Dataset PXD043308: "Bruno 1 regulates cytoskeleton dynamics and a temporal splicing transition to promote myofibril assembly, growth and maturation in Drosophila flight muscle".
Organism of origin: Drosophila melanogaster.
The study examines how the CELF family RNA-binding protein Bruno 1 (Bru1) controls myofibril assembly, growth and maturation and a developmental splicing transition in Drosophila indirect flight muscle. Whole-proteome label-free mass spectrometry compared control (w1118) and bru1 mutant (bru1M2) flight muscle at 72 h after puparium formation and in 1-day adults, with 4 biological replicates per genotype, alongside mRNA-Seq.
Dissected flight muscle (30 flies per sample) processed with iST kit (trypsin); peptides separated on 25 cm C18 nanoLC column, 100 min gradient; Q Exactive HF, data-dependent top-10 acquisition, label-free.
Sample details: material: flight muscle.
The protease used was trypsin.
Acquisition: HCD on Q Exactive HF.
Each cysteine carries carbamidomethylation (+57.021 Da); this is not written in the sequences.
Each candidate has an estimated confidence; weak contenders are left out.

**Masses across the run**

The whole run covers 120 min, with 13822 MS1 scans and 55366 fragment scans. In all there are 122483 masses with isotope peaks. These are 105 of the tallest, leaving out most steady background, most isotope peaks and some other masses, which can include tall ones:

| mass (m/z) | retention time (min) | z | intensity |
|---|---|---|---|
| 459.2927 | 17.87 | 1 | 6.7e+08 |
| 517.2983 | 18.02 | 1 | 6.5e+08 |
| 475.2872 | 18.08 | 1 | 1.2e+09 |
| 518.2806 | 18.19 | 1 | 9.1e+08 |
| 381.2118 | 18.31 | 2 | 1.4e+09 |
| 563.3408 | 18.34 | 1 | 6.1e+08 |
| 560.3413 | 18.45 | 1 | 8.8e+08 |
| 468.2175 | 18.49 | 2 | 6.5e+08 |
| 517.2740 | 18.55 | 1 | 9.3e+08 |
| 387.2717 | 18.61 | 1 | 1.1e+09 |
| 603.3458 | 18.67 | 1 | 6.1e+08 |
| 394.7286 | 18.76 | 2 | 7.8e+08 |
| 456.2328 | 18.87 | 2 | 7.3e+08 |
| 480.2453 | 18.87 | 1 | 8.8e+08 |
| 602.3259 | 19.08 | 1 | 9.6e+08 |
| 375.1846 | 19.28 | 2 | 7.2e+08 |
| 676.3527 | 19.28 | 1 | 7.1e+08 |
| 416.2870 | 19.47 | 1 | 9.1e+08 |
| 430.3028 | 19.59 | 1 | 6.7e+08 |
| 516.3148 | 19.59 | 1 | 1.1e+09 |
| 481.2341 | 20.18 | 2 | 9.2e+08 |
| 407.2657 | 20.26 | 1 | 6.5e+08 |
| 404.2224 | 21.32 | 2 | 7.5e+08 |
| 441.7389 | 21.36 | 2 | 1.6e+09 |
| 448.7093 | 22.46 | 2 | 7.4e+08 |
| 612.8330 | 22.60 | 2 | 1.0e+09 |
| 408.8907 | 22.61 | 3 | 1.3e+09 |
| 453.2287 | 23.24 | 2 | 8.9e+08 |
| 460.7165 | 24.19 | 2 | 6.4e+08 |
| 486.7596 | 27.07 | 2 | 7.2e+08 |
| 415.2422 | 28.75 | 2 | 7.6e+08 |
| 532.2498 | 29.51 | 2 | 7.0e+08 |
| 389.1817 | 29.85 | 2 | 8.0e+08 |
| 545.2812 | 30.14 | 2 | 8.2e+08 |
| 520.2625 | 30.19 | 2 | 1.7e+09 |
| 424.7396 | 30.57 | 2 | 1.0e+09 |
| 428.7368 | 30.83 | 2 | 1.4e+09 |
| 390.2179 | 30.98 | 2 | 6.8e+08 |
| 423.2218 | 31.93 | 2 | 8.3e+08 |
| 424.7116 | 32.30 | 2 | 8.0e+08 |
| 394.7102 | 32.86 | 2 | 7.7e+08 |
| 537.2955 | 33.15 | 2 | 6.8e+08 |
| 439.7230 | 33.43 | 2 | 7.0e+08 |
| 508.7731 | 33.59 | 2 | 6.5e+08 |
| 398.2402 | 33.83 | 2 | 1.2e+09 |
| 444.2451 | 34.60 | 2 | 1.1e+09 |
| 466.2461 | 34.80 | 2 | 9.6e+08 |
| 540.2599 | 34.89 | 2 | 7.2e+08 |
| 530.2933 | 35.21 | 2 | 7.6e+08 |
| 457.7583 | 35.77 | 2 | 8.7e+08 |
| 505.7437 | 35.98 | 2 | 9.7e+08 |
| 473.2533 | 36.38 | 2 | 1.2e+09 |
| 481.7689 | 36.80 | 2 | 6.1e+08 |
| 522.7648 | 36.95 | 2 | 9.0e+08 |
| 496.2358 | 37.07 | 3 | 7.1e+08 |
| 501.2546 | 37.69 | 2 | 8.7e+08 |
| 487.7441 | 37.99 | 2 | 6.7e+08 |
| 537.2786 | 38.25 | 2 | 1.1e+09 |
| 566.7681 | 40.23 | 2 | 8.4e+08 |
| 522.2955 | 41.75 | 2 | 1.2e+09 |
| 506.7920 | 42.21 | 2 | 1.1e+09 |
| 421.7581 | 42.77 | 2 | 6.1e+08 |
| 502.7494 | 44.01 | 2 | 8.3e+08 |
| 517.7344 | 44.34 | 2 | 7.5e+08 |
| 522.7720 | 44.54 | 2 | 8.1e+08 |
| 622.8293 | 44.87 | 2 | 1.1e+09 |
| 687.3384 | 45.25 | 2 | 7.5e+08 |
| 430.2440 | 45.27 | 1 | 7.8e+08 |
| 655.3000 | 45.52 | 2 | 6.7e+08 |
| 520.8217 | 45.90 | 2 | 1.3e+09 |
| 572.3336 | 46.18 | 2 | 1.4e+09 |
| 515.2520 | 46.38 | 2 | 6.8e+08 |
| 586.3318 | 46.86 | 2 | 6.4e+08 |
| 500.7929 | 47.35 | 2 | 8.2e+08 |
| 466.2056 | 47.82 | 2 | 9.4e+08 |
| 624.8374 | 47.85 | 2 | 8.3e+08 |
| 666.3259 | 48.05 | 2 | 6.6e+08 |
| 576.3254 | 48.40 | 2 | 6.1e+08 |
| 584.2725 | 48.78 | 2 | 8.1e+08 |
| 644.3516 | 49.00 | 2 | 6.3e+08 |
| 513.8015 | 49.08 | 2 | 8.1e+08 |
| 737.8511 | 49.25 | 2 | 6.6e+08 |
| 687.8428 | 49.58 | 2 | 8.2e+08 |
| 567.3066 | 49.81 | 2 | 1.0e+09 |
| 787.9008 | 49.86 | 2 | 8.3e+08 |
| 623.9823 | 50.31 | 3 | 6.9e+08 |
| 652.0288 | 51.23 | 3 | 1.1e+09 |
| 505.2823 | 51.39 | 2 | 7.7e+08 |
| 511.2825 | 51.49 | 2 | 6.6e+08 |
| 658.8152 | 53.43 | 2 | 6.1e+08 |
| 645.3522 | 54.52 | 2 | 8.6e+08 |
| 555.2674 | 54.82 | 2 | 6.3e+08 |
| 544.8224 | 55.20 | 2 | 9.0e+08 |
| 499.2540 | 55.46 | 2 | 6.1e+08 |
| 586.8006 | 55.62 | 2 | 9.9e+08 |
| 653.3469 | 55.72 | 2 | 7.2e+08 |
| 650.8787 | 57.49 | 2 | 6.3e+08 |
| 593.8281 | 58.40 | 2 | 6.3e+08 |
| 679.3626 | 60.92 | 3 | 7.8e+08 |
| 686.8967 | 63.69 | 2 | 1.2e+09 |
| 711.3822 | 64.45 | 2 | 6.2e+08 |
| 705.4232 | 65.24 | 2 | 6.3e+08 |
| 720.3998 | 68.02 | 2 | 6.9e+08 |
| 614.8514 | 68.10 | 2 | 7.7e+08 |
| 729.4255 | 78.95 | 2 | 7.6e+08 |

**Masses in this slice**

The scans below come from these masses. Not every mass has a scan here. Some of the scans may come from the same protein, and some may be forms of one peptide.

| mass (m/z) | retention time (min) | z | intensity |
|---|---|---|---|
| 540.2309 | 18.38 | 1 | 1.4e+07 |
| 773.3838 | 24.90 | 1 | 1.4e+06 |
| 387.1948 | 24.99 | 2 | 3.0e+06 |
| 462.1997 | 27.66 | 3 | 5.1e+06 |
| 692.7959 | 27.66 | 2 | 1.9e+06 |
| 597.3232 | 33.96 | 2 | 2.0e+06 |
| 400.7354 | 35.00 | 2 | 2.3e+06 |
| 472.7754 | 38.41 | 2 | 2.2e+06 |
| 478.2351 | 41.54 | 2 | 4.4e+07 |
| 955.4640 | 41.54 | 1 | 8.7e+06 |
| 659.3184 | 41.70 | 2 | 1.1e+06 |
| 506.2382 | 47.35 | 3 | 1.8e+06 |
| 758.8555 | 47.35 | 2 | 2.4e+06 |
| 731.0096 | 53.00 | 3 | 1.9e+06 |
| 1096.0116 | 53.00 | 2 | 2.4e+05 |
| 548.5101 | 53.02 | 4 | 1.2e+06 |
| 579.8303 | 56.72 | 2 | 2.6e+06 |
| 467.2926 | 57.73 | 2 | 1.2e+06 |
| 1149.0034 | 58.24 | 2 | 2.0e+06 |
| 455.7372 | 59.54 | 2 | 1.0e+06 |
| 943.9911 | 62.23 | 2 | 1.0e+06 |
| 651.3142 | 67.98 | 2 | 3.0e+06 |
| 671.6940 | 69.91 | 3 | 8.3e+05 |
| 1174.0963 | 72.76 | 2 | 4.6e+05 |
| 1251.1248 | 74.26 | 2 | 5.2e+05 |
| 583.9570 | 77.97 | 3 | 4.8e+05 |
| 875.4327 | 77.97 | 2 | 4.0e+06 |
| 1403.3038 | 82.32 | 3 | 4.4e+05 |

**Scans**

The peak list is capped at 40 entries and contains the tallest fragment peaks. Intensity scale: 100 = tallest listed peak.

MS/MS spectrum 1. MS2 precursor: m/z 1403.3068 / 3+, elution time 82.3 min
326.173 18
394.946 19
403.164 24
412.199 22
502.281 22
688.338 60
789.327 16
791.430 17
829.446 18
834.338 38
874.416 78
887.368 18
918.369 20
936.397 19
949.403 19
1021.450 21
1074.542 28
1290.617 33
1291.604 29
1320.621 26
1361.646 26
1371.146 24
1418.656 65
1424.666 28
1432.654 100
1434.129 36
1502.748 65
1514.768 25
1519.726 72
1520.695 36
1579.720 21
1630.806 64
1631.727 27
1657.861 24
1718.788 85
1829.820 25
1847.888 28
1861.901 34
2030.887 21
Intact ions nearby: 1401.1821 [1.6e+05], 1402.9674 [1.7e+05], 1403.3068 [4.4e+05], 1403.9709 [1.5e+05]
Candidates:
* TLMDSVCEIYEPQWSGYDALQAQTGASESLWADFAHK picked at isotope +3, probability 90%
From: Amphiphysin (Amph, Q7KLE5)
Interpreted peaks:
326.173 18 ?
394.946 19 ?
403.164 24 CEI internal
412.199 22 PQW internal
502.281 22 y4
688.338 60 y6
789.327 16 b7-H2O
791.430 17 ?
829.446 18 ?
834.338 38 ?
874.416 78 y7
887.368 18 ?
918.369 20 b8-H2O
936.397 19 b8
949.403 19 ?
1021.450 21 ?
1074.542 28 y9
1290.617 33 y11
1291.604 29 ?
1320.621 26 ?
1361.646 26 y12
1371.146 24 ?
1418.656 65 y13
1424.666 28 ?
1432.654 100 y26++
1434.129 36 ?
1502.748 65 ?
1514.768 25 ?
1519.726 72 y14
1520.695 36 ?
1579.720 21 ?
1630.806 64 ?
1631.727 27 ?
1657.861 24 ?
1718.788 85 y16
1829.820 25 y17-NH3
1847.888 28 ?
1861.901 34 ?
2030.887 21 ?

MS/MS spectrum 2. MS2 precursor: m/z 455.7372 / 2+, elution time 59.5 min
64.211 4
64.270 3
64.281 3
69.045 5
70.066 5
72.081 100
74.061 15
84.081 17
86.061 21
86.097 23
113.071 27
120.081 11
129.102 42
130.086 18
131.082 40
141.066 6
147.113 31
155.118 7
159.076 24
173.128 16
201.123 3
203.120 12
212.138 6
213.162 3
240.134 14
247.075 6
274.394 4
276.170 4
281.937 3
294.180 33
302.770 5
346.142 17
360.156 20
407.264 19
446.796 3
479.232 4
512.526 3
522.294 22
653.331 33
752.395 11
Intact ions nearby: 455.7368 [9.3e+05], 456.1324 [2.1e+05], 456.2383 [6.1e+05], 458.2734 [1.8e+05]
Candidates:
* GTVMDLFK, probability 99%
From: GH17672p (Dmel\CG1213, Q7JVN6)
Interpreted peaks:
64.211 4 ?
64.270 3 ?
64.281 3 ?
69.045 5 ?
70.066 5 ?
72.081 100 imm. V
74.061 15 imm. T
84.081 17 imm. K-NH3
86.061 21 ?
86.097 23 imm. L/I
113.071 27 ?
120.081 11 imm. F
129.102 42 y1-H2O
130.086 18 y1-NH3
131.082 40 a2
141.066 6 b2-H2O
147.113 31 y1
155.118 7 ?
159.076 24 b2
173.128 16 TV-CO internal
201.123 3 TV internal
203.120 12 ?
212.138 6 ?
213.162 3 ?
240.134 14 b3-H2O
247.075 6 MD internal
274.394 4 ?
276.170 4 y2-H2O
281.937 3 ?
294.180 33 y2
302.770 5 ?
346.142 17 VMD internal
360.156 20 MDL internal
407.264 19 y3
446.796 3 ?
479.232 4 ?
512.526 3 ?
522.294 22 y4
653.331 33 y5
752.395 11 y6

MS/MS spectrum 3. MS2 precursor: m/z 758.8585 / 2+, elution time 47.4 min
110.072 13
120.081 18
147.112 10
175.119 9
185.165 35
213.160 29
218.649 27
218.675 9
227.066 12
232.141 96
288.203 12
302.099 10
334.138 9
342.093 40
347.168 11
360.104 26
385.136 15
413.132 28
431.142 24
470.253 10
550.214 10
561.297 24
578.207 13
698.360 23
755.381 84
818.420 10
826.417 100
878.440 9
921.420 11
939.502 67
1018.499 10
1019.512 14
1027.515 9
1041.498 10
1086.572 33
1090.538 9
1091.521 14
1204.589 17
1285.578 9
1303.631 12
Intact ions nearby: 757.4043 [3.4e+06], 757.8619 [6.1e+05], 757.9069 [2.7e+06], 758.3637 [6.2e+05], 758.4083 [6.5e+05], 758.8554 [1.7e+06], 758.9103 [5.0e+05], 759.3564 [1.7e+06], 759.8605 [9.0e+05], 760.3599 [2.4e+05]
Candidates:
* EDDAFLAGHTIDGR, probability 99%
From: Fatty acid synthase (FASN1, B7Z001)
Interpreted peaks:
110.072 13 imm. H
120.081 18 imm. F
147.112 10 ?
175.119 9 y1
185.165 35 ?
213.160 29 ?
218.649 27 ?
218.675 9 ?
227.066 12 b2-H2O
232.141 96 y2
288.203 12 ?
302.099 10 DDA internal
334.138 9 DAF internal
342.093 40 b3-H2O
347.168 11 y3
360.104 26 b3
385.136 15 ?
413.132 28 b4-H2O
431.142 24 b4
470.253 10 y9++
550.214 10 a5
561.297 24 y5
578.207 13 b5
698.360 23 y6
755.381 84 y7
818.420 10 ?
826.417 100 y8
878.440 9 ?
921.420 11 ?
939.502 67 y9
1018.499 10 ?
1019.512 14 ?
1027.515 9 ?
1041.498 10 ?
1086.572 33 y10
1090.538 9 ?
1091.521 14 ?
1204.589 17 ?
1285.578 9 b12
1303.631 12 ?

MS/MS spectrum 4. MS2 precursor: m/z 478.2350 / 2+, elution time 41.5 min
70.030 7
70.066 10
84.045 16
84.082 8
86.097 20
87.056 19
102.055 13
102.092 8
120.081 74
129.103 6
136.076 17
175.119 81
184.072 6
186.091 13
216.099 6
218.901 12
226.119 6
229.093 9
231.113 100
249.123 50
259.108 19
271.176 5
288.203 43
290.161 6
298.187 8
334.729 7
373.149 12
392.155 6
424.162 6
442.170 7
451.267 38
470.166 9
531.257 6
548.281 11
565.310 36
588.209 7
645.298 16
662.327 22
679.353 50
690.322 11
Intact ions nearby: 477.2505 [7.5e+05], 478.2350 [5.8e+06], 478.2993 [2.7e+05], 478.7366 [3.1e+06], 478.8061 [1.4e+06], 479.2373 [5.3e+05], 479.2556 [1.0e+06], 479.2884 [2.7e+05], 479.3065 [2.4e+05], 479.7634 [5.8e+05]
Candidates:
* EFNNYIR, probability 99%
From: Amphiphysin (Amph, Q7KLE5)
Interpreted peaks:
70.030 7 ?
70.066 10 ?
84.045 16 imm. E-H2O
84.082 8 ?
86.097 20 imm. L/I
87.056 19 imm. N
102.055 13 a1
102.092 8 ?
120.081 74 imm. F
129.103 6 ?
136.076 17 imm. Y
175.119 81 y1
184.072 6 ?
186.091 13 ?
216.099 6 ?
218.901 12 ?
226.119 6 ?
229.093 9 NN internal
231.113 100 ?
249.123 50 a2
259.108 19 b2-H2O
271.176 5 y2-NH3
288.203 43 y2
290.161 6 ?
298.187 8 ?
334.729 7 ?
373.149 12 b3-H2O
392.155 6 NNY internal
424.162 6 ?
442.170 7 ?
451.267 38 y3
470.166 9 ?
531.257 6 ?
548.281 11 y4-NH3
565.310 36 y4
588.209 7 ?
645.298 16 ?
662.327 22 y5-NH3
679.353 50 y5
690.322 11 ?

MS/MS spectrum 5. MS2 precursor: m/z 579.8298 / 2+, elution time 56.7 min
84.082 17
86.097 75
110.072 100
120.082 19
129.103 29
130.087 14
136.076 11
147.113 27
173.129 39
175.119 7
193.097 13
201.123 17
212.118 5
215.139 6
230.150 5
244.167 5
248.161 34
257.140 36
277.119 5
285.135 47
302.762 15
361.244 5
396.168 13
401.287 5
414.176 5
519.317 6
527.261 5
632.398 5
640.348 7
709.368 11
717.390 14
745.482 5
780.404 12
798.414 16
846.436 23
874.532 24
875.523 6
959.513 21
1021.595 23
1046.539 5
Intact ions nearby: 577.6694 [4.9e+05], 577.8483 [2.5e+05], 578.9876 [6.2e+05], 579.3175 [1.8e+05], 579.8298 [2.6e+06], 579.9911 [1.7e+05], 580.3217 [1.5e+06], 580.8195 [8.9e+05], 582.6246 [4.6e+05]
Candidates:
* HFELLSALTK, probability 99%
From: Fatty acid synthase (FASN1, B7Z001)
Interpreted peaks:
84.082 17 imm. K-NH3
86.097 75 imm. L/I
110.072 100 imm. H
120.082 19 imm. F
129.103 29 y1-H2O
130.087 14 y1-NH3
136.076 11 ?
147.113 27 y1
173.129 39 ?
175.119 7 ?
193.097 13 ?
201.123 17 ?
212.118 5 ?
215.139 6 LT internal
230.150 5 y2-H2O
244.167 5 ?
248.161 34 y2
257.140 36 a2
277.119 5 FE internal
285.135 47 b2
302.762 15 ?
361.244 5 y3
396.168 13 b3-H2O
401.287 5 ?
414.176 5 b3
519.317 6 y5
527.261 5 b4
632.398 5 y6
640.348 7 b5
709.368 11 b6-H2O
717.390 14 ?
745.482 5 y7
780.404 12 b7-H2O
798.414 16 b7
846.436 23 ?
874.532 24 y8
875.523 6 ?
959.513 21 ?
1021.595 23 y9
1046.539 5 ?
Looks chimeric with: LSIENSDLLR, 2+, precursor 580.32. Ions: 175.119 y1; 201.123 b2; 401.287 y3; 717.390 y6; 846.436 y7; 959.513 y8

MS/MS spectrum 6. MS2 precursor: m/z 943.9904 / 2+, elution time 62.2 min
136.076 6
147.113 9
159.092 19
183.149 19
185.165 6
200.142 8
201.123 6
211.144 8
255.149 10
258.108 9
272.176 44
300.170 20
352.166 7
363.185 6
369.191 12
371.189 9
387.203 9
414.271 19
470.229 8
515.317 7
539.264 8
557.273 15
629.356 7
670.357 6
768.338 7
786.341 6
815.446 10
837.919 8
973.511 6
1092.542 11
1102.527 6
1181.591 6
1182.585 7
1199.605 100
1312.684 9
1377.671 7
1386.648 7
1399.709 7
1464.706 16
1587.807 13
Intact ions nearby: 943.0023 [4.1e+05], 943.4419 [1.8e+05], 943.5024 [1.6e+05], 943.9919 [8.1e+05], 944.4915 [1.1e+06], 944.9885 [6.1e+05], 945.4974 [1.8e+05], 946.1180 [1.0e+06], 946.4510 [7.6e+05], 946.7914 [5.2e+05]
Candidates:
* WISTSIPESAWNTPVAK, probability 99%
From: Fatty acid synthase (FASN1, B7Z001)
Interpreted peaks:
136.076 6 ?
147.113 9 y1
159.092 19 imm. W
183.149 19 IP-CO internal
185.165 6 ?
200.142 8 ?
201.123 6 y2-NH3
211.144 8 IP internal
255.149 10 ?
258.108 9 ?
272.176 44 a2
300.170 20 b2
352.166 7 ?
363.185 6 ?
369.191 12 b3-H2O
371.189 9 ?
387.203 9 b3
414.271 19 y4
470.229 8 ?
515.317 7 y5
539.264 8 ?
557.273 15 b5-H2O
629.356 7 y6
670.357 6 b6-H2O
768.338 7 ?
786.341 6 ?
815.446 10 y7
837.919 8 ?
973.511 6 y9
1092.542 11 ?
1102.527 6 ?
1181.591 6 y11-H2O
1182.585 7 y11-NH3
1199.605 100 y11
1312.684 9 y12
1377.671 7 ?
1386.648 7 ?
1399.709 7 y13
1464.706 16 ?
1587.807 13 y15

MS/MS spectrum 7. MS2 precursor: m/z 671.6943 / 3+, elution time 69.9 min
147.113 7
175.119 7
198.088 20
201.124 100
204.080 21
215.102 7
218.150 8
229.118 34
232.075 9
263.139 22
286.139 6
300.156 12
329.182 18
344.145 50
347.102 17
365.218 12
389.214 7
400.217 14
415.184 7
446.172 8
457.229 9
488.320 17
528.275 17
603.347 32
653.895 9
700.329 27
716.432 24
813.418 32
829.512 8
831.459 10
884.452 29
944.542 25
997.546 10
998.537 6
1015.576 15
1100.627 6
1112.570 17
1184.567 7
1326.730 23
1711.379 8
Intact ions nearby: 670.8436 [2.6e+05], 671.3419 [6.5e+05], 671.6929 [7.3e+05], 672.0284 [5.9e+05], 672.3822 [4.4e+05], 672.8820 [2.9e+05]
Candidates:
* CADVLKPEGVDLIDVLTR, probability 99%
From: Fatty acid synthase (FASN1, B7Z001)
Interpreted peaks:
147.113 7 ?
175.119 7 y1
198.088 20 ?
201.124 100 ?
204.080 21 a2
215.102 7 ?
218.150 8 ?
229.118 34 ?
232.075 9 b2
263.139 22 ?
286.139 6 ADV internal
300.156 12 ?
329.182 18 ?
344.145 50 ?
347.102 17 b3
365.218 12 ?
389.214 7 ?
400.217 14 ?
415.184 7 ?
446.172 8 b4
457.229 9 b8++
488.320 17 y4
528.275 17 ?
603.347 32 y5
653.895 9 ?
700.329 27 ?
716.432 24 y6
813.418 32 ?
829.512 8 y7
831.459 10 ?
884.452 29 ?
944.542 25 y8
997.546 10 ?
998.537 6 ?
1015.576 15 ?
1100.627 6 y10
1112.570 17 ?
1184.567 7 b11
1326.730 23 y12
1711.379 8 ?

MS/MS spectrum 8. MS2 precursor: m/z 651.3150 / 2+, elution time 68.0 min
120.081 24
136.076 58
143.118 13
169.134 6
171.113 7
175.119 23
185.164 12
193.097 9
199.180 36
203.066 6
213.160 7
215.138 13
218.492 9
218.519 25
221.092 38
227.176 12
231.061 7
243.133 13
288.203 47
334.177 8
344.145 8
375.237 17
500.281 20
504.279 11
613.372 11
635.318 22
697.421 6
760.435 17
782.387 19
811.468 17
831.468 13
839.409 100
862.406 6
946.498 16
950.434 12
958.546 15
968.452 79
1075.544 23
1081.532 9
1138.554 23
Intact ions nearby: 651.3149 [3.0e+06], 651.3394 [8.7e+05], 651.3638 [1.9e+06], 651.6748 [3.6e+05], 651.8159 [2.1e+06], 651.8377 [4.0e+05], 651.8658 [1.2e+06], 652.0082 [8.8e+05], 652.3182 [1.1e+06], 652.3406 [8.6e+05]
Candidates:
* YGIEGFMESLR, probability 99%
From: RH48101p (Dmel\CG17121, Q9VCR9)
Interpreted peaks:
120.081 24 imm. F
136.076 58 imm. Y
143.118 13 GI-CO internal
169.134 6 ?
171.113 7 GI internal
175.119 23 y1
185.164 12 ?
193.097 9 a2
199.180 36 ?
203.066 6 ?
213.160 7 ?
215.138 13 IE-CO internal
218.492 9 ?
218.519 25 ?
221.092 38 b2
227.176 12 ?
231.061 7 ?
243.133 13 IE internal
288.203 47 y2
334.177 8 b3
344.145 8 ?
375.237 17 y3
500.281 20 ?
504.279 11 y4
613.372 11 ?
635.318 22 y5
697.421 6 ?
760.435 17 ?
782.387 19 y6
811.468 17 ?
831.468 13 ?
839.409 100 y7
862.406 6 ?
946.498 16 ?
950.434 12 y8-H2O
958.546 15 ?
968.452 79 y8
1075.544 23 ?
1081.532 9 y9
1138.554 23 y10
Looks chimeric with: LLEDAFLPDLR, 2+, precursor 651.36. Ions: 227.176 b2; 500.281 y4; 613.372 y5; 760.435 y6; 831.468 y7; 946.498 y8; 1075.544 y9

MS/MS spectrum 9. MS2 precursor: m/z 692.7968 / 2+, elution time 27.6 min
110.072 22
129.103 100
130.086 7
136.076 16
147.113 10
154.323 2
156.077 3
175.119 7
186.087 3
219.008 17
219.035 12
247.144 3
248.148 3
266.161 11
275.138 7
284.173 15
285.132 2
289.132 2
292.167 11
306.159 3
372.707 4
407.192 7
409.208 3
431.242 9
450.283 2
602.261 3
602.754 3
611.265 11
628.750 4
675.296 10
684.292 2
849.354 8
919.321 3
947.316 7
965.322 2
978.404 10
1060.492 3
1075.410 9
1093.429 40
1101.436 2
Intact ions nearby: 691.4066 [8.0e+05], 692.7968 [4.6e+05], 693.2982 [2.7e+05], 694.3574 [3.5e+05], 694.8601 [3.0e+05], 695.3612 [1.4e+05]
Candidates:
* YKDECEEFHK, probability 99%
From: Tropomyosin-1, isoforms 9A/A/B (Tm1, P06754)
Interpreted peaks:
110.072 22 imm. H
129.103 100 y1-H2O
130.086 7 y1-NH3
136.076 16 imm. Y
147.113 10 y1
154.323 2 ?
156.077 3 ?
175.119 7 ?
186.087 3 ?
219.008 17 ?
219.035 12 ?
247.144 3 ?
248.148 3 ?
266.161 11 y2-H2O
275.138 7 b2-NH3
284.173 15 y2
285.132 2 ?
289.132 2 ?
292.167 11 b2
306.159 3 ?
372.707 4 ?
407.192 7 b3
409.208 3 ?
431.242 9 y3
450.283 2 ?
602.261 3 y9-H2O++
602.754 3 y9-NH3++
611.265 11 y9++
628.750 4 ?
675.296 10 ?
684.292 2 parent-NH3++
849.354 8 y6
919.321 3 ?
947.316 7 ?
965.322 2 ?
978.404 10 y7
1060.492 3 ?
1075.410 9 y8-H2O
1093.429 40 y8
1101.436 2 b8

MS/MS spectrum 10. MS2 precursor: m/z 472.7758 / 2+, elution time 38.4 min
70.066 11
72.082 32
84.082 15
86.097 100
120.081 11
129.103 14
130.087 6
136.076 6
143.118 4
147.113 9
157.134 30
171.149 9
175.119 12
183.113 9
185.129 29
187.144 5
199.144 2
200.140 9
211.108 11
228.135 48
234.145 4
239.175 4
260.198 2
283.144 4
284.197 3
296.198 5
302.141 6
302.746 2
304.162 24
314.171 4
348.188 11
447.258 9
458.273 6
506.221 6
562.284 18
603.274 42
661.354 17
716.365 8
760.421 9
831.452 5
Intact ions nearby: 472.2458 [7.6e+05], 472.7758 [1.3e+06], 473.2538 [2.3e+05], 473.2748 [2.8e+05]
Candidates:
* LAVVDVNSK, probability 99%
From: RH48101p (Dmel\CG17121, Q9VCR9)
Interpreted peaks:
70.066 11 ?
72.082 32 imm. V
84.082 15 imm. K-NH3
86.097 100 imm. L/I
120.081 11 ?
129.103 14 y1-H2O
130.087 6 y1-NH3
136.076 6 ?
143.118 4 ?
147.113 9 y1
157.134 30 a2
171.149 9 VV-CO internal
175.119 12 ?
183.113 9 ?
185.129 29 b2
187.144 5 ?
199.144 2 VV internal
200.140 9 ?
211.108 11 ?
228.135 48 ?
234.145 4 y2
239.175 4 ?
260.198 2 ?
283.144 4 ?
284.197 3 b3
296.198 5 ?
302.141 6 ?
302.746 2 ?
304.162 24 ?
314.171 4 VVD internal
348.188 11 y3
447.258 9 y4
458.273 6 ?
506.221 6 ?
562.284 18 y5
603.274 42 ?
661.354 17 y6
716.365 8 ?
760.421 9 y7
831.452 5 y8

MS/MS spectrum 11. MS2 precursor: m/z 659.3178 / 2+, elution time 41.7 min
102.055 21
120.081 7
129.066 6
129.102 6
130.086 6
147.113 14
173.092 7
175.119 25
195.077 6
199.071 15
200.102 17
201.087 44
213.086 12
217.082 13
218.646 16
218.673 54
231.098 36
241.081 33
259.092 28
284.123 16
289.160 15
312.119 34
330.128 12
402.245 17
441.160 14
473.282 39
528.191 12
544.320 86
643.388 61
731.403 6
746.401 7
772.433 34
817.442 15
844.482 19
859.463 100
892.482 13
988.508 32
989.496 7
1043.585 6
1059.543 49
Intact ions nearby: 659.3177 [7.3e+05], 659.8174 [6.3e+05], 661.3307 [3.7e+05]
Candidates:
* EEAESEVAALNR, probability 99%
From: Tropomyosin-1, isoforms 9A/A/B (Tm1, P06754)
Interpreted peaks:
102.055 21 a1
120.081 7 ?
129.066 6 ?
129.102 6 ?
130.086 6 ?
147.113 14 ?
173.092 7 EA-CO internal
175.119 25 y1
195.077 6 ?
199.071 15 ES-H2O internal
200.102 17 ?
201.087 44 EA internal
213.086 12 ?
217.082 13 ES internal
218.646 16 ?
218.673 54 ?
231.098 36 a2
241.081 33 b2-H2O
259.092 28 b2
284.123 16 ?
289.160 15 y2
312.119 34 b3-H2O
330.128 12 b3
402.245 17 y3
441.160 14 b4-H2O
473.282 39 y4
528.191 12 b5-H2O
544.320 86 y5
643.388 61 y6
731.403 6 ?
746.401 7 ?
772.433 34 y7
817.442 15 ?
844.482 19 ?
859.463 100 y8
892.482 13 ?
988.508 32 y9
989.496 7 ?
1043.585 6 ?
1059.543 49 y10

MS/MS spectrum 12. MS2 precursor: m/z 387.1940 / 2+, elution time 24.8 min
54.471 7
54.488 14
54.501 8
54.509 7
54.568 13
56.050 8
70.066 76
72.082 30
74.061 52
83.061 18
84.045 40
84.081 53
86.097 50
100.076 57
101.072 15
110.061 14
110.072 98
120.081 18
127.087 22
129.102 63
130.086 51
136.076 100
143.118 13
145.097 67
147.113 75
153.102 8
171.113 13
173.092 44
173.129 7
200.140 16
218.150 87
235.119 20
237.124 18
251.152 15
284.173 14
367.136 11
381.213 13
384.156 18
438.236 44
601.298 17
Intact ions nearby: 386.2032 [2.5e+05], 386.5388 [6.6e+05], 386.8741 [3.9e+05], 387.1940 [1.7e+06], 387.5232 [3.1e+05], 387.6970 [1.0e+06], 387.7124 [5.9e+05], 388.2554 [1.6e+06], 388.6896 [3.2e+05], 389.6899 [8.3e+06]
Candidates:
* ATYGYAK, probability 99%
From: Amphiphysin (Amph, Q7KLE5)
Interpreted peaks:
54.471 7 ?
54.488 14 ?
54.501 8 ?
54.509 7 ?
54.568 13 ?
56.050 8 ?
70.066 76 ?
72.082 30 ?
74.061 52 imm. T
83.061 18 ?
84.045 40 ?
84.081 53 imm. K-NH3
86.097 50 ?
100.076 57 ?
101.072 15 ?
110.061 14 ?
110.072 98 ?
120.081 18 ?
127.087 22 ?
129.102 63 y1-H2O
130.086 51 y1-NH3
136.076 100 imm. Y
143.118 13 ?
145.097 67 a2
147.113 75 y1
153.102 8 ?
171.113 13 ?
173.092 44 b2
173.129 7 ?
200.140 16 y2-H2O
218.150 87 y2
235.119 20 ?
237.124 18 ?
251.152 15 ?
284.173 14 ?
367.136 11 ?
381.213 13 y3
384.156 18 YGY internal
438.236 44 y4
601.298 17 y5

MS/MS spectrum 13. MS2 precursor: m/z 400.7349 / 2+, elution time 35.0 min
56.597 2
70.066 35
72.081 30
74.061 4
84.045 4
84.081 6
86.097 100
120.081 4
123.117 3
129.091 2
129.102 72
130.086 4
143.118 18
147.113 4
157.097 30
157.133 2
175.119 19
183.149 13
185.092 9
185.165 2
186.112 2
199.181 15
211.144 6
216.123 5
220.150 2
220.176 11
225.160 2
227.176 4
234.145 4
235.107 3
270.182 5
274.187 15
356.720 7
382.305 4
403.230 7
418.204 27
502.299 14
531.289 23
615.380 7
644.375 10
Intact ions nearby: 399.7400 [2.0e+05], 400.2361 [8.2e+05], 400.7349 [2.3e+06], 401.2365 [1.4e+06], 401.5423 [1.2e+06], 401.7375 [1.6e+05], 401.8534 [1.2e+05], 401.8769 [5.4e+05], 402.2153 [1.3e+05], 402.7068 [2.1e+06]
Candidates:
* GVLLNER, probability 90%
From: RH48101p (Dmel\CG17121, Q9VCR9)
Interpreted peaks:
56.597 2 ?
70.066 35 ?
72.081 30 imm. V
74.061 4 ?
84.045 4 imm. E-H2O
84.081 6 ?
86.097 100 imm. L/I
120.081 4 ?
123.117 3 ?
129.091 2 ?
129.102 72 a2
130.086 4 ?
143.118 18 ?
147.113 4 ?
157.097 30 b2
157.133 2 ?
175.119 19 y1
183.149 13 ?
185.092 9 ?
185.165 2 ?
186.112 2 ?
199.181 15 LL-CO internal
211.144 6 ?
216.123 5 ?
220.150 2 ?
220.176 11 ?
225.160 2 ?
227.176 4 LL internal
234.145 4 ?
235.107 3 ?
270.182 5 b3
274.187 15 ?
356.720 7 ?
382.305 4 ?
403.230 7 ?
418.204 27 y3
502.299 14 ?
531.289 23 y4
615.380 7 ?
644.375 10 y5

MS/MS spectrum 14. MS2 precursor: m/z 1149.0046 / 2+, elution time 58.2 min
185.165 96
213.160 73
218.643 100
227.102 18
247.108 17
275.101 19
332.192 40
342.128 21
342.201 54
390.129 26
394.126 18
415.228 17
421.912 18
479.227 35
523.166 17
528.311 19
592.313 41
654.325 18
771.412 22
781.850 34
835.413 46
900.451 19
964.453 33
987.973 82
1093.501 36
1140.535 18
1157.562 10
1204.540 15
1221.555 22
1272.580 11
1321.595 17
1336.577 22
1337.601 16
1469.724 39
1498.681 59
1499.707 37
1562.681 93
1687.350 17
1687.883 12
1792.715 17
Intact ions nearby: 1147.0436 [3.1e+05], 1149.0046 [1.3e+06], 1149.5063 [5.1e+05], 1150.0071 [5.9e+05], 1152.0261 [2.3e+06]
Candidates:
* VIEYDDPEDQEEGWLM[Oxidation]GQK, probability 99%
From: Amphiphysin (Amph, Q7KLE5)
Interpreted peaks:
185.165 96 a2
213.160 73 b2
218.643 100 ?
227.102 18 PE internal
247.108 17 ?
275.101 19 ?
332.192 40 y3
342.128 21 DPE internal
342.201 54 b3
390.129 26 ?
394.126 18 YDD internal
415.228 17 y4-CH4SO
421.912 18 ?
479.227 35 y4
523.166 17 EYDD internal
528.311 19 y5-CH4SO
592.313 41 y5
654.325 18 ?
771.412 22 y7-CH4SO
781.850 34 y13++
835.413 46 y7
900.451 19 y8-CH4SO
964.453 33 y8
987.973 82 ?
1093.501 36 y9
1140.535 18 ?
1157.562 10 y10-CH4SO
1204.540 15 y10-NH3
1221.555 22 y10
1272.580 11 y11-CH4SO
1321.595 17 ?
1336.577 22 y11
1337.601 16 ?
1469.724 39 ?
1498.681 59 y13-CH4SO
1499.707 37 ?
1562.681 93 y13
1687.350 17 ?
1687.883 12 ?
1792.715 17 y15

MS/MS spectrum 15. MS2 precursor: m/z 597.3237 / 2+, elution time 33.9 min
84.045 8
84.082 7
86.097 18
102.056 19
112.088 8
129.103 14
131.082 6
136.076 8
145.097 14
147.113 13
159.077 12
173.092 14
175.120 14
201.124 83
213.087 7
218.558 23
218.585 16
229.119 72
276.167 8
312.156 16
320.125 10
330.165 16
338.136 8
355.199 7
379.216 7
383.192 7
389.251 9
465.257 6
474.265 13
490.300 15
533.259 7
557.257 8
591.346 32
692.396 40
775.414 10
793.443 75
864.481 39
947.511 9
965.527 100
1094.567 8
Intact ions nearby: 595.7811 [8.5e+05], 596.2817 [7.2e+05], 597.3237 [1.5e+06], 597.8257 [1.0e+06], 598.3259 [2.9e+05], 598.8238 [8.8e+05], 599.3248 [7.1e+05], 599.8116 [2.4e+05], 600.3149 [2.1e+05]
Candidates:
* VETATTTTITR, probability 99%
From: RH48101p (Dmel\CG17121, Q9VCR9)
Interpreted peaks:
84.045 8 imm. E-H2O
84.082 7 ?
86.097 18 imm. L/I
102.056 19 imm. E
112.088 8 imm. R-NH3
129.103 14 ?
131.082 6 ?
136.076 8 ?
145.097 14 TA-CO internal
147.113 13 ?
159.077 12 ?
173.092 14 TA internal
175.120 14 y1
201.124 83 a2
213.087 7 ?
218.558 23 ?
218.585 16 ?
229.119 72 b2
276.167 8 y2
312.156 16 b3-H2O
320.125 10 ?
330.165 16 b3
338.136 8 ?
355.199 7 ?
379.216 7 ?
383.192 7 b4-H2O
389.251 9 y3
465.257 6 ?
474.265 13 y9-H2O++
490.300 15 y4
533.259 7 ?
557.257 8 ?
591.346 32 y5
692.396 40 y6
775.414 10 ?
793.443 75 y7
864.481 39 y8
947.511 9 y9-H2O
965.527 100 y9
1094.567 8 y10

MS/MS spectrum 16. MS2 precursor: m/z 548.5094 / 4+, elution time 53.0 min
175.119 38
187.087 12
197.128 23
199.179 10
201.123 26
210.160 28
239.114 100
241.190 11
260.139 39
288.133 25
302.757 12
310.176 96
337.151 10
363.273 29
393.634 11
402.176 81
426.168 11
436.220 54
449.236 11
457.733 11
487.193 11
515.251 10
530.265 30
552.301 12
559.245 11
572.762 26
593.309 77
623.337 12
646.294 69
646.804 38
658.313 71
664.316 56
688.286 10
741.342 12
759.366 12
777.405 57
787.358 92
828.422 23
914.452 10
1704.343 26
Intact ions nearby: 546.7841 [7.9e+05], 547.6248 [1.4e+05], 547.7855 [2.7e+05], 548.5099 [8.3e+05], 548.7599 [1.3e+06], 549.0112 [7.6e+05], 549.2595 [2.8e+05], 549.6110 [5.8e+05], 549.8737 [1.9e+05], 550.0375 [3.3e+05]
Candidates:
* VDRTADEIFDDHLNNFNR, probability 99%
From: Amphiphysin (Amph, Q7KLE5)
Interpreted peaks:
175.119 38 y1
187.087 12 ?
197.128 23 ?
199.179 10 ?
201.123 26 ?
210.160 28 ?
239.114 100 ?
241.190 11 ?
260.139 39 ?
288.133 25 ?
302.757 12 ?
310.176 96 ?
337.151 10 ?
363.273 29 ?
393.634 11 ?
402.176 81 ?
426.168 11 ?
436.220 54 ?
449.236 11 ?
457.733 11 y7++
487.193 11 ?
515.251 10 y8++
530.265 30 ?
552.301 12 ?
559.245 11 ?
572.762 26 y9++
593.309 77 ?
623.337 12 ?
646.294 69 y10++
646.804 38 ?
658.313 71 b6
664.316 56 y5
688.286 10 ?
741.342 12 ?
759.366 12 a7
777.405 57 y6
787.358 92 b7
828.422 23 ?
914.452 10 y7
1704.343 26 ?

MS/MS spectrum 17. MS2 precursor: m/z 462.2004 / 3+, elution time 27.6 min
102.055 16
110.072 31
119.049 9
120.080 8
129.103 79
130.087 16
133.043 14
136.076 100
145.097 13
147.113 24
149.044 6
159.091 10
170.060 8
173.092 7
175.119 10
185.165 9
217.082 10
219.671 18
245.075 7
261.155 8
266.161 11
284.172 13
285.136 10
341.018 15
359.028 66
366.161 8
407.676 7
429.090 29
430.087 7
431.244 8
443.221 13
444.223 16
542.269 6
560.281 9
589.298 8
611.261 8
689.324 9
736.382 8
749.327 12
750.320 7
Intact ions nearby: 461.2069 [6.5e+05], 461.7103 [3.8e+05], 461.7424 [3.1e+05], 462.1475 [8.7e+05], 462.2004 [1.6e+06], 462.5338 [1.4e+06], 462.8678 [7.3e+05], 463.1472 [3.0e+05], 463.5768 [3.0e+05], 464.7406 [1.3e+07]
The same neutral mass as scan 9, in a different charge state and at about the same time. Recurring here: that scan's y1, y2, y3 and y9++.
Candidates:
* YKDECEEFHK, probability 99%
From: Tropomyosin-1, isoforms 9A/A/B (Tm1, P06754)
Interpreted peaks:
102.055 16 imm. E
110.072 31 imm. H
119.049 9 ?
120.080 8 imm. F
129.103 79 y1-H2O
130.087 16 y1-NH3
133.043 14 imm. C(cam)
136.076 100 imm. Y
145.097 13 ?
147.113 24 y1
149.044 6 ?
159.091 10 ?
170.060 8 ?
173.092 7 ?
175.119 10 ?
185.165 9 ?
217.082 10 ?
219.671 18 ?
245.075 7 ?
261.155 8 ?
266.161 11 y2-H2O
284.172 13 y2
285.136 10 ?
341.018 15 ?
359.028 66 ?
366.161 8 ?
407.676 7 ?
429.090 29 ?
430.087 7 ?
431.244 8 y3
443.221 13 ?
444.223 16 ?
542.269 6 y4-H2O
560.281 9 y4
589.298 8 ?
611.261 8 y9++
689.324 9 y5
736.382 8 ?
749.327 12 ?
750.320 7 ?

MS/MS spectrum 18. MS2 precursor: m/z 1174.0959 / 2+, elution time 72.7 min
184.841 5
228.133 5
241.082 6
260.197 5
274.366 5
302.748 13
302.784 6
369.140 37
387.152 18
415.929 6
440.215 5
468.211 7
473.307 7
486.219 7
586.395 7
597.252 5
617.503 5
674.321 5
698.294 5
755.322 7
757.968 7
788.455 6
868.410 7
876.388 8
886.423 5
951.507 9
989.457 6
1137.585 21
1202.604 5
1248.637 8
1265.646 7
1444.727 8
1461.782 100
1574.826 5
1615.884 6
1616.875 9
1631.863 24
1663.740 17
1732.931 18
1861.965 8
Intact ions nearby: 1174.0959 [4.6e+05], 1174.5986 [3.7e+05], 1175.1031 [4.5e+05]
Candidates:
* EEQVETGLPVQWYSDINVIK, probability 99%
From: Fatty acid synthase (FASN1, B7Z001)
Interpreted peaks:
184.841 5 ?
228.133 5 QV internal
241.082 6 b2-H2O
260.197 5 y2
274.366 5 ?
302.748 13 ?
302.784 6 ?
369.140 37 b3-H2O
387.152 18 b3
415.929 6 ?
440.215 5 ?
468.211 7 b4-H2O
473.307 7 y4
486.219 7 b4
586.395 7 y5
597.252 5 b5-H2O
617.503 5 ?
674.321 5 ?
698.294 5 b6-H2O
755.322 7 b7-H2O
757.968 7 ?
788.455 6 y7
868.410 7 b8-H2O
876.388 8 ?
886.423 5 b8
951.507 9 y8
989.457 6 ?
1137.585 21 y9
1202.604 5 ?
1248.637 8 y10-NH3
1265.646 7 y10
1444.727 8 y12-NH3
1461.782 100 y12
1574.826 5 ?
1615.884 6 ?
1616.875 9 ?
1631.863 24 y14
1663.740 17 ?
1732.931 18 y15
1861.965 8 y16

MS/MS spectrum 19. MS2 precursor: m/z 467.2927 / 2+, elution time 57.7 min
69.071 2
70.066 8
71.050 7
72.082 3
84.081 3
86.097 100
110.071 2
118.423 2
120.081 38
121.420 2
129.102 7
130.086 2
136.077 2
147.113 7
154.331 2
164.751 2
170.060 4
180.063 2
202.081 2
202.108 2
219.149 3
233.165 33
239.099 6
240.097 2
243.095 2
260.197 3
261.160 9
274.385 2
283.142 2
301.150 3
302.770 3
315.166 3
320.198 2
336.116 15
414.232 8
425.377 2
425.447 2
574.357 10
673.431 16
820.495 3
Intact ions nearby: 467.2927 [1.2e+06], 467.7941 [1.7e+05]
Candidates:
* LFVSNLLK, probability 99%
From: beta-N-acetylhexosaminidase (Hexo2, Q9W3C4)
Interpreted peaks:
69.071 2 ?
70.066 8 ?
71.050 7 ?
72.082 3 imm. V
84.081 3 imm. K-NH3
86.097 100 imm. L/I
110.071 2 ?
118.423 2 ?
120.081 38 imm. F
121.420 2 ?
129.102 7 y1-H2O
130.086 2 y1-NH3
136.077 2 ?
147.113 7 y1
154.331 2 ?
164.751 2 ?
170.060 4 ?
180.063 2 ?
202.081 2 SN internal
202.108 2 ?
219.149 3 ?
233.165 33 a2
239.099 6 ?
240.097 2 ?
243.095 2 ?
260.197 3 y2
261.160 9 b2
274.385 2 ?
283.142 2 VSN-H2O internal
301.150 3 VSN internal
302.770 3 ?
315.166 3 SNL internal
320.198 2 ?
336.116 15 ?
414.232 8 VSNL internal
425.377 2 ?
425.447 2 ?
574.357 10 y5
673.431 16 y6
820.495 3 y7

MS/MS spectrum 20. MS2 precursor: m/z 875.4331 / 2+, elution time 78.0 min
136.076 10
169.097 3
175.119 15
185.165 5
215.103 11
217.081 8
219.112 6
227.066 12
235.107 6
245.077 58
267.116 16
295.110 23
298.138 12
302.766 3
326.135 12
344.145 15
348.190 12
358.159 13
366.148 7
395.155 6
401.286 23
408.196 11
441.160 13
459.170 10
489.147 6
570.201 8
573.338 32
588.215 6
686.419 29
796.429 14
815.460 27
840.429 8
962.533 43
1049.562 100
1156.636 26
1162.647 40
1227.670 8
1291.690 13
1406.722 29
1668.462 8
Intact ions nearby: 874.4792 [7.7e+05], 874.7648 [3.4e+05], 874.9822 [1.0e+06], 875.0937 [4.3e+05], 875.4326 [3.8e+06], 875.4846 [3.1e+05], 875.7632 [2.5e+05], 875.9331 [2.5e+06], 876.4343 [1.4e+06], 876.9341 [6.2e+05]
Candidates:
* EDVDELSFEIGDLIR, probability 99%
From: Amphiphysin (Amph, Q7KLE5)
Interpreted peaks:
136.076 10 ?
169.097 3 ?
175.119 15 y1
185.165 5 ?
215.103 11 DV internal
217.081 8 a2
219.112 6 ?
227.066 12 b2-H2O
235.107 6 SF internal
245.077 58 b2
267.116 16 ?
295.110 23 ?
298.138 12 ?
302.766 3 ?
326.135 12 b3-H2O
344.145 15 b3
348.190 12 LSF internal
358.159 13 DEL internal
366.148 7 ?
395.155 6 ?
401.286 23 y3
408.196 11 ?
441.160 13 b4-H2O
459.170 10 b4
489.147 6 ?
570.201 8 b5-H2O
573.338 32 y5
588.215 6 b5
686.419 29 y6
796.429 14 ?
815.460 27 y7
840.429 8 ?
962.533 43 y8
1049.562 100 y9
1156.636 26 ?
1162.647 40 y10
1227.670 8 ?
1291.690 13 y11
1406.722 29 y12
1668.462 8 ?

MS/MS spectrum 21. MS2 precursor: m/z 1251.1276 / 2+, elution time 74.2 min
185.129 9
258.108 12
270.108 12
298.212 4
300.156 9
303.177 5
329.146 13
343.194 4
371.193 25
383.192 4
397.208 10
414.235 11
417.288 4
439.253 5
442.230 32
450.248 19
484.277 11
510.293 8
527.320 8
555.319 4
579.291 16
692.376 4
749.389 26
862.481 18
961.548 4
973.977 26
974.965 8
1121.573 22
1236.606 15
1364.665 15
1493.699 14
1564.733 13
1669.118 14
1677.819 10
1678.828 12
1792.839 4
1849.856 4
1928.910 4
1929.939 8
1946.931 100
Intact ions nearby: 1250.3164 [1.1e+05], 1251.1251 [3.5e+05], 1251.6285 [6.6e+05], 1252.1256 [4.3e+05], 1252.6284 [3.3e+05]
Candidates:
* LAADALPGDLAEQDCVLGLEFAGR, probability 99%
From: Fatty acid synthase (FASN1, B7Z001)
Interpreted peaks:
185.129 9 b2
258.108 12 EQ internal
270.108 12 PGD internal
298.212 4 ?
300.156 9 DAL internal
303.177 5 y3
329.146 13 AEQ internal
343.194 4 ?
371.193 25 b4
383.192 4 LPGD internal
397.208 10 DALP internal
414.235 11 a5
417.288 4 ?
439.253 5 ?
442.230 32 b5
450.248 19 y4
484.277 11 ?
510.293 8 ?
527.320 8 a6
555.319 4 b6
579.291 16 y5
692.376 4 y6
749.389 26 y7
862.481 18 y8
961.548 4 y9
973.977 26 y18++
974.965 8 ?
1121.573 22 y10
1236.606 15 y11
1364.665 15 y12
1493.699 14 y13
1564.733 13 y14
1669.118 14 ?
1677.819 10 y15
1678.828 12 y15 M+1
1792.839 4 y16
1849.856 4 y17
1928.910 4 y18-H2O
1929.939 8 y18-NH3
1946.931 100 y18

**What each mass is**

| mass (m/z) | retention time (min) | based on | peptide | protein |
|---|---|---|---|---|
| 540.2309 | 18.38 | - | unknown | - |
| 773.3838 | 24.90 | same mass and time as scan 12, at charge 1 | ATYGYAK | Amph |
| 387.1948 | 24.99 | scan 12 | ATYGYAK | Amph |
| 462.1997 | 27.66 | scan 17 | YKDECEEFHK | Tm1 |
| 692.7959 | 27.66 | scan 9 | YKDECEEFHK | Tm1 |
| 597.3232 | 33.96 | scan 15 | VETATTTTITR | RH48101p (Q9VCR9) |
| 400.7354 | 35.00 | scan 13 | GVLLNER | RH48101p (Q9VCR9) |
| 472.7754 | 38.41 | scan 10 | LAVVDVNSK | RH48101p (Q9VCR9) |
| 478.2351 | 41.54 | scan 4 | EFNNYIR | Amph |
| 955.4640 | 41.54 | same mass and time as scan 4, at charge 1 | EFNNYIR | Amph |
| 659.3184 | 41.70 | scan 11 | EEAESEVAALNR | Tm1 |
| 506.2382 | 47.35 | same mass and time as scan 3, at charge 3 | EDDAFLAGHTIDGR | FASN1 |
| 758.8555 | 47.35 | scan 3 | EDDAFLAGHTIDGR | FASN1 |
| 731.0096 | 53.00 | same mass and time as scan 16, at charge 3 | VDRTADEIFDDHLNNFNR | Amph |
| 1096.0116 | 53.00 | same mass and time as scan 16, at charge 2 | VDRTADEIFDDHLNNFNR | Amph |
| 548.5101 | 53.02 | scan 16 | VDRTADEIFDDHLNNFNR | Amph |
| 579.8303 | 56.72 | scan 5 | HFELLSALTK | FASN1 |
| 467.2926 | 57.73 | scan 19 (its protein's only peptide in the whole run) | LFVSNLLK | Hexo2 (rests on one peptide) |
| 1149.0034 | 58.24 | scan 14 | VIEYDDPEDQEEGWLM[Oxidation]GQK | Amph |
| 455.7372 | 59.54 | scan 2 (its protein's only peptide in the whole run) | GTVMDLFK | GH17672p (Q7JVN6) (rests on one peptide) |
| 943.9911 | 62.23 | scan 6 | WISTSIPESAWNTPVAK | FASN1 |
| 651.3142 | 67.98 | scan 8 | YGIEGFMESLR | RH48101p (Q9VCR9) |
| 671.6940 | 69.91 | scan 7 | CADVLKPEGVDLIDVLTR | FASN1 |
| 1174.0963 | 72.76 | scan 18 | EEQVETGLPVQWYSDINVIK | FASN1 |
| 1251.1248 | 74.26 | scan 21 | LAADALPGDLAEQDCVLGLEFAGR | FASN1 |
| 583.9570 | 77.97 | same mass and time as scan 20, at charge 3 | EDVDELSFEIGDLIR | Amph |
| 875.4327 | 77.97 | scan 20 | EDVDELSFEIGDLIR | Amph |
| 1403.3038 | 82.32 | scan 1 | TLMDSVCEIYEPQWSGYDALQAQTGASESLWADFAHK picked at isotope +3 | Amph |

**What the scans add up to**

- Scans 1, 4, 12, 14, 16 and 20: 6 peptides of Amphiphysin (Amph, Q7KLE5). These scans cover residues 31-48, 59-65, 76-112 and 545-585 of its 602 residues.
- Scans 3, 5, 6, 7, 18 and 21: 6 peptides of Fatty acid synthase (FASN1, B7Z001). These scans cover residues 663-680, 852-868, 1005-1018, 1195-1224 and 1612-1635 of its 2540 residues.
- Scans 8, 10, 13 and 15: 4 peptides of RH48101p (Dmel\CG17121, Q9VCR9). These scans cover residues 2-12, 119-127, 247-257 and 311-317 of its 361 residues.
- Scans 9, 11 and 17: 2 peptides of Tropomyosin-1, isoforms 9A/A/B (Tm1, P06754). These scans cover residues 114-123 and 133-144 of its 339 residues.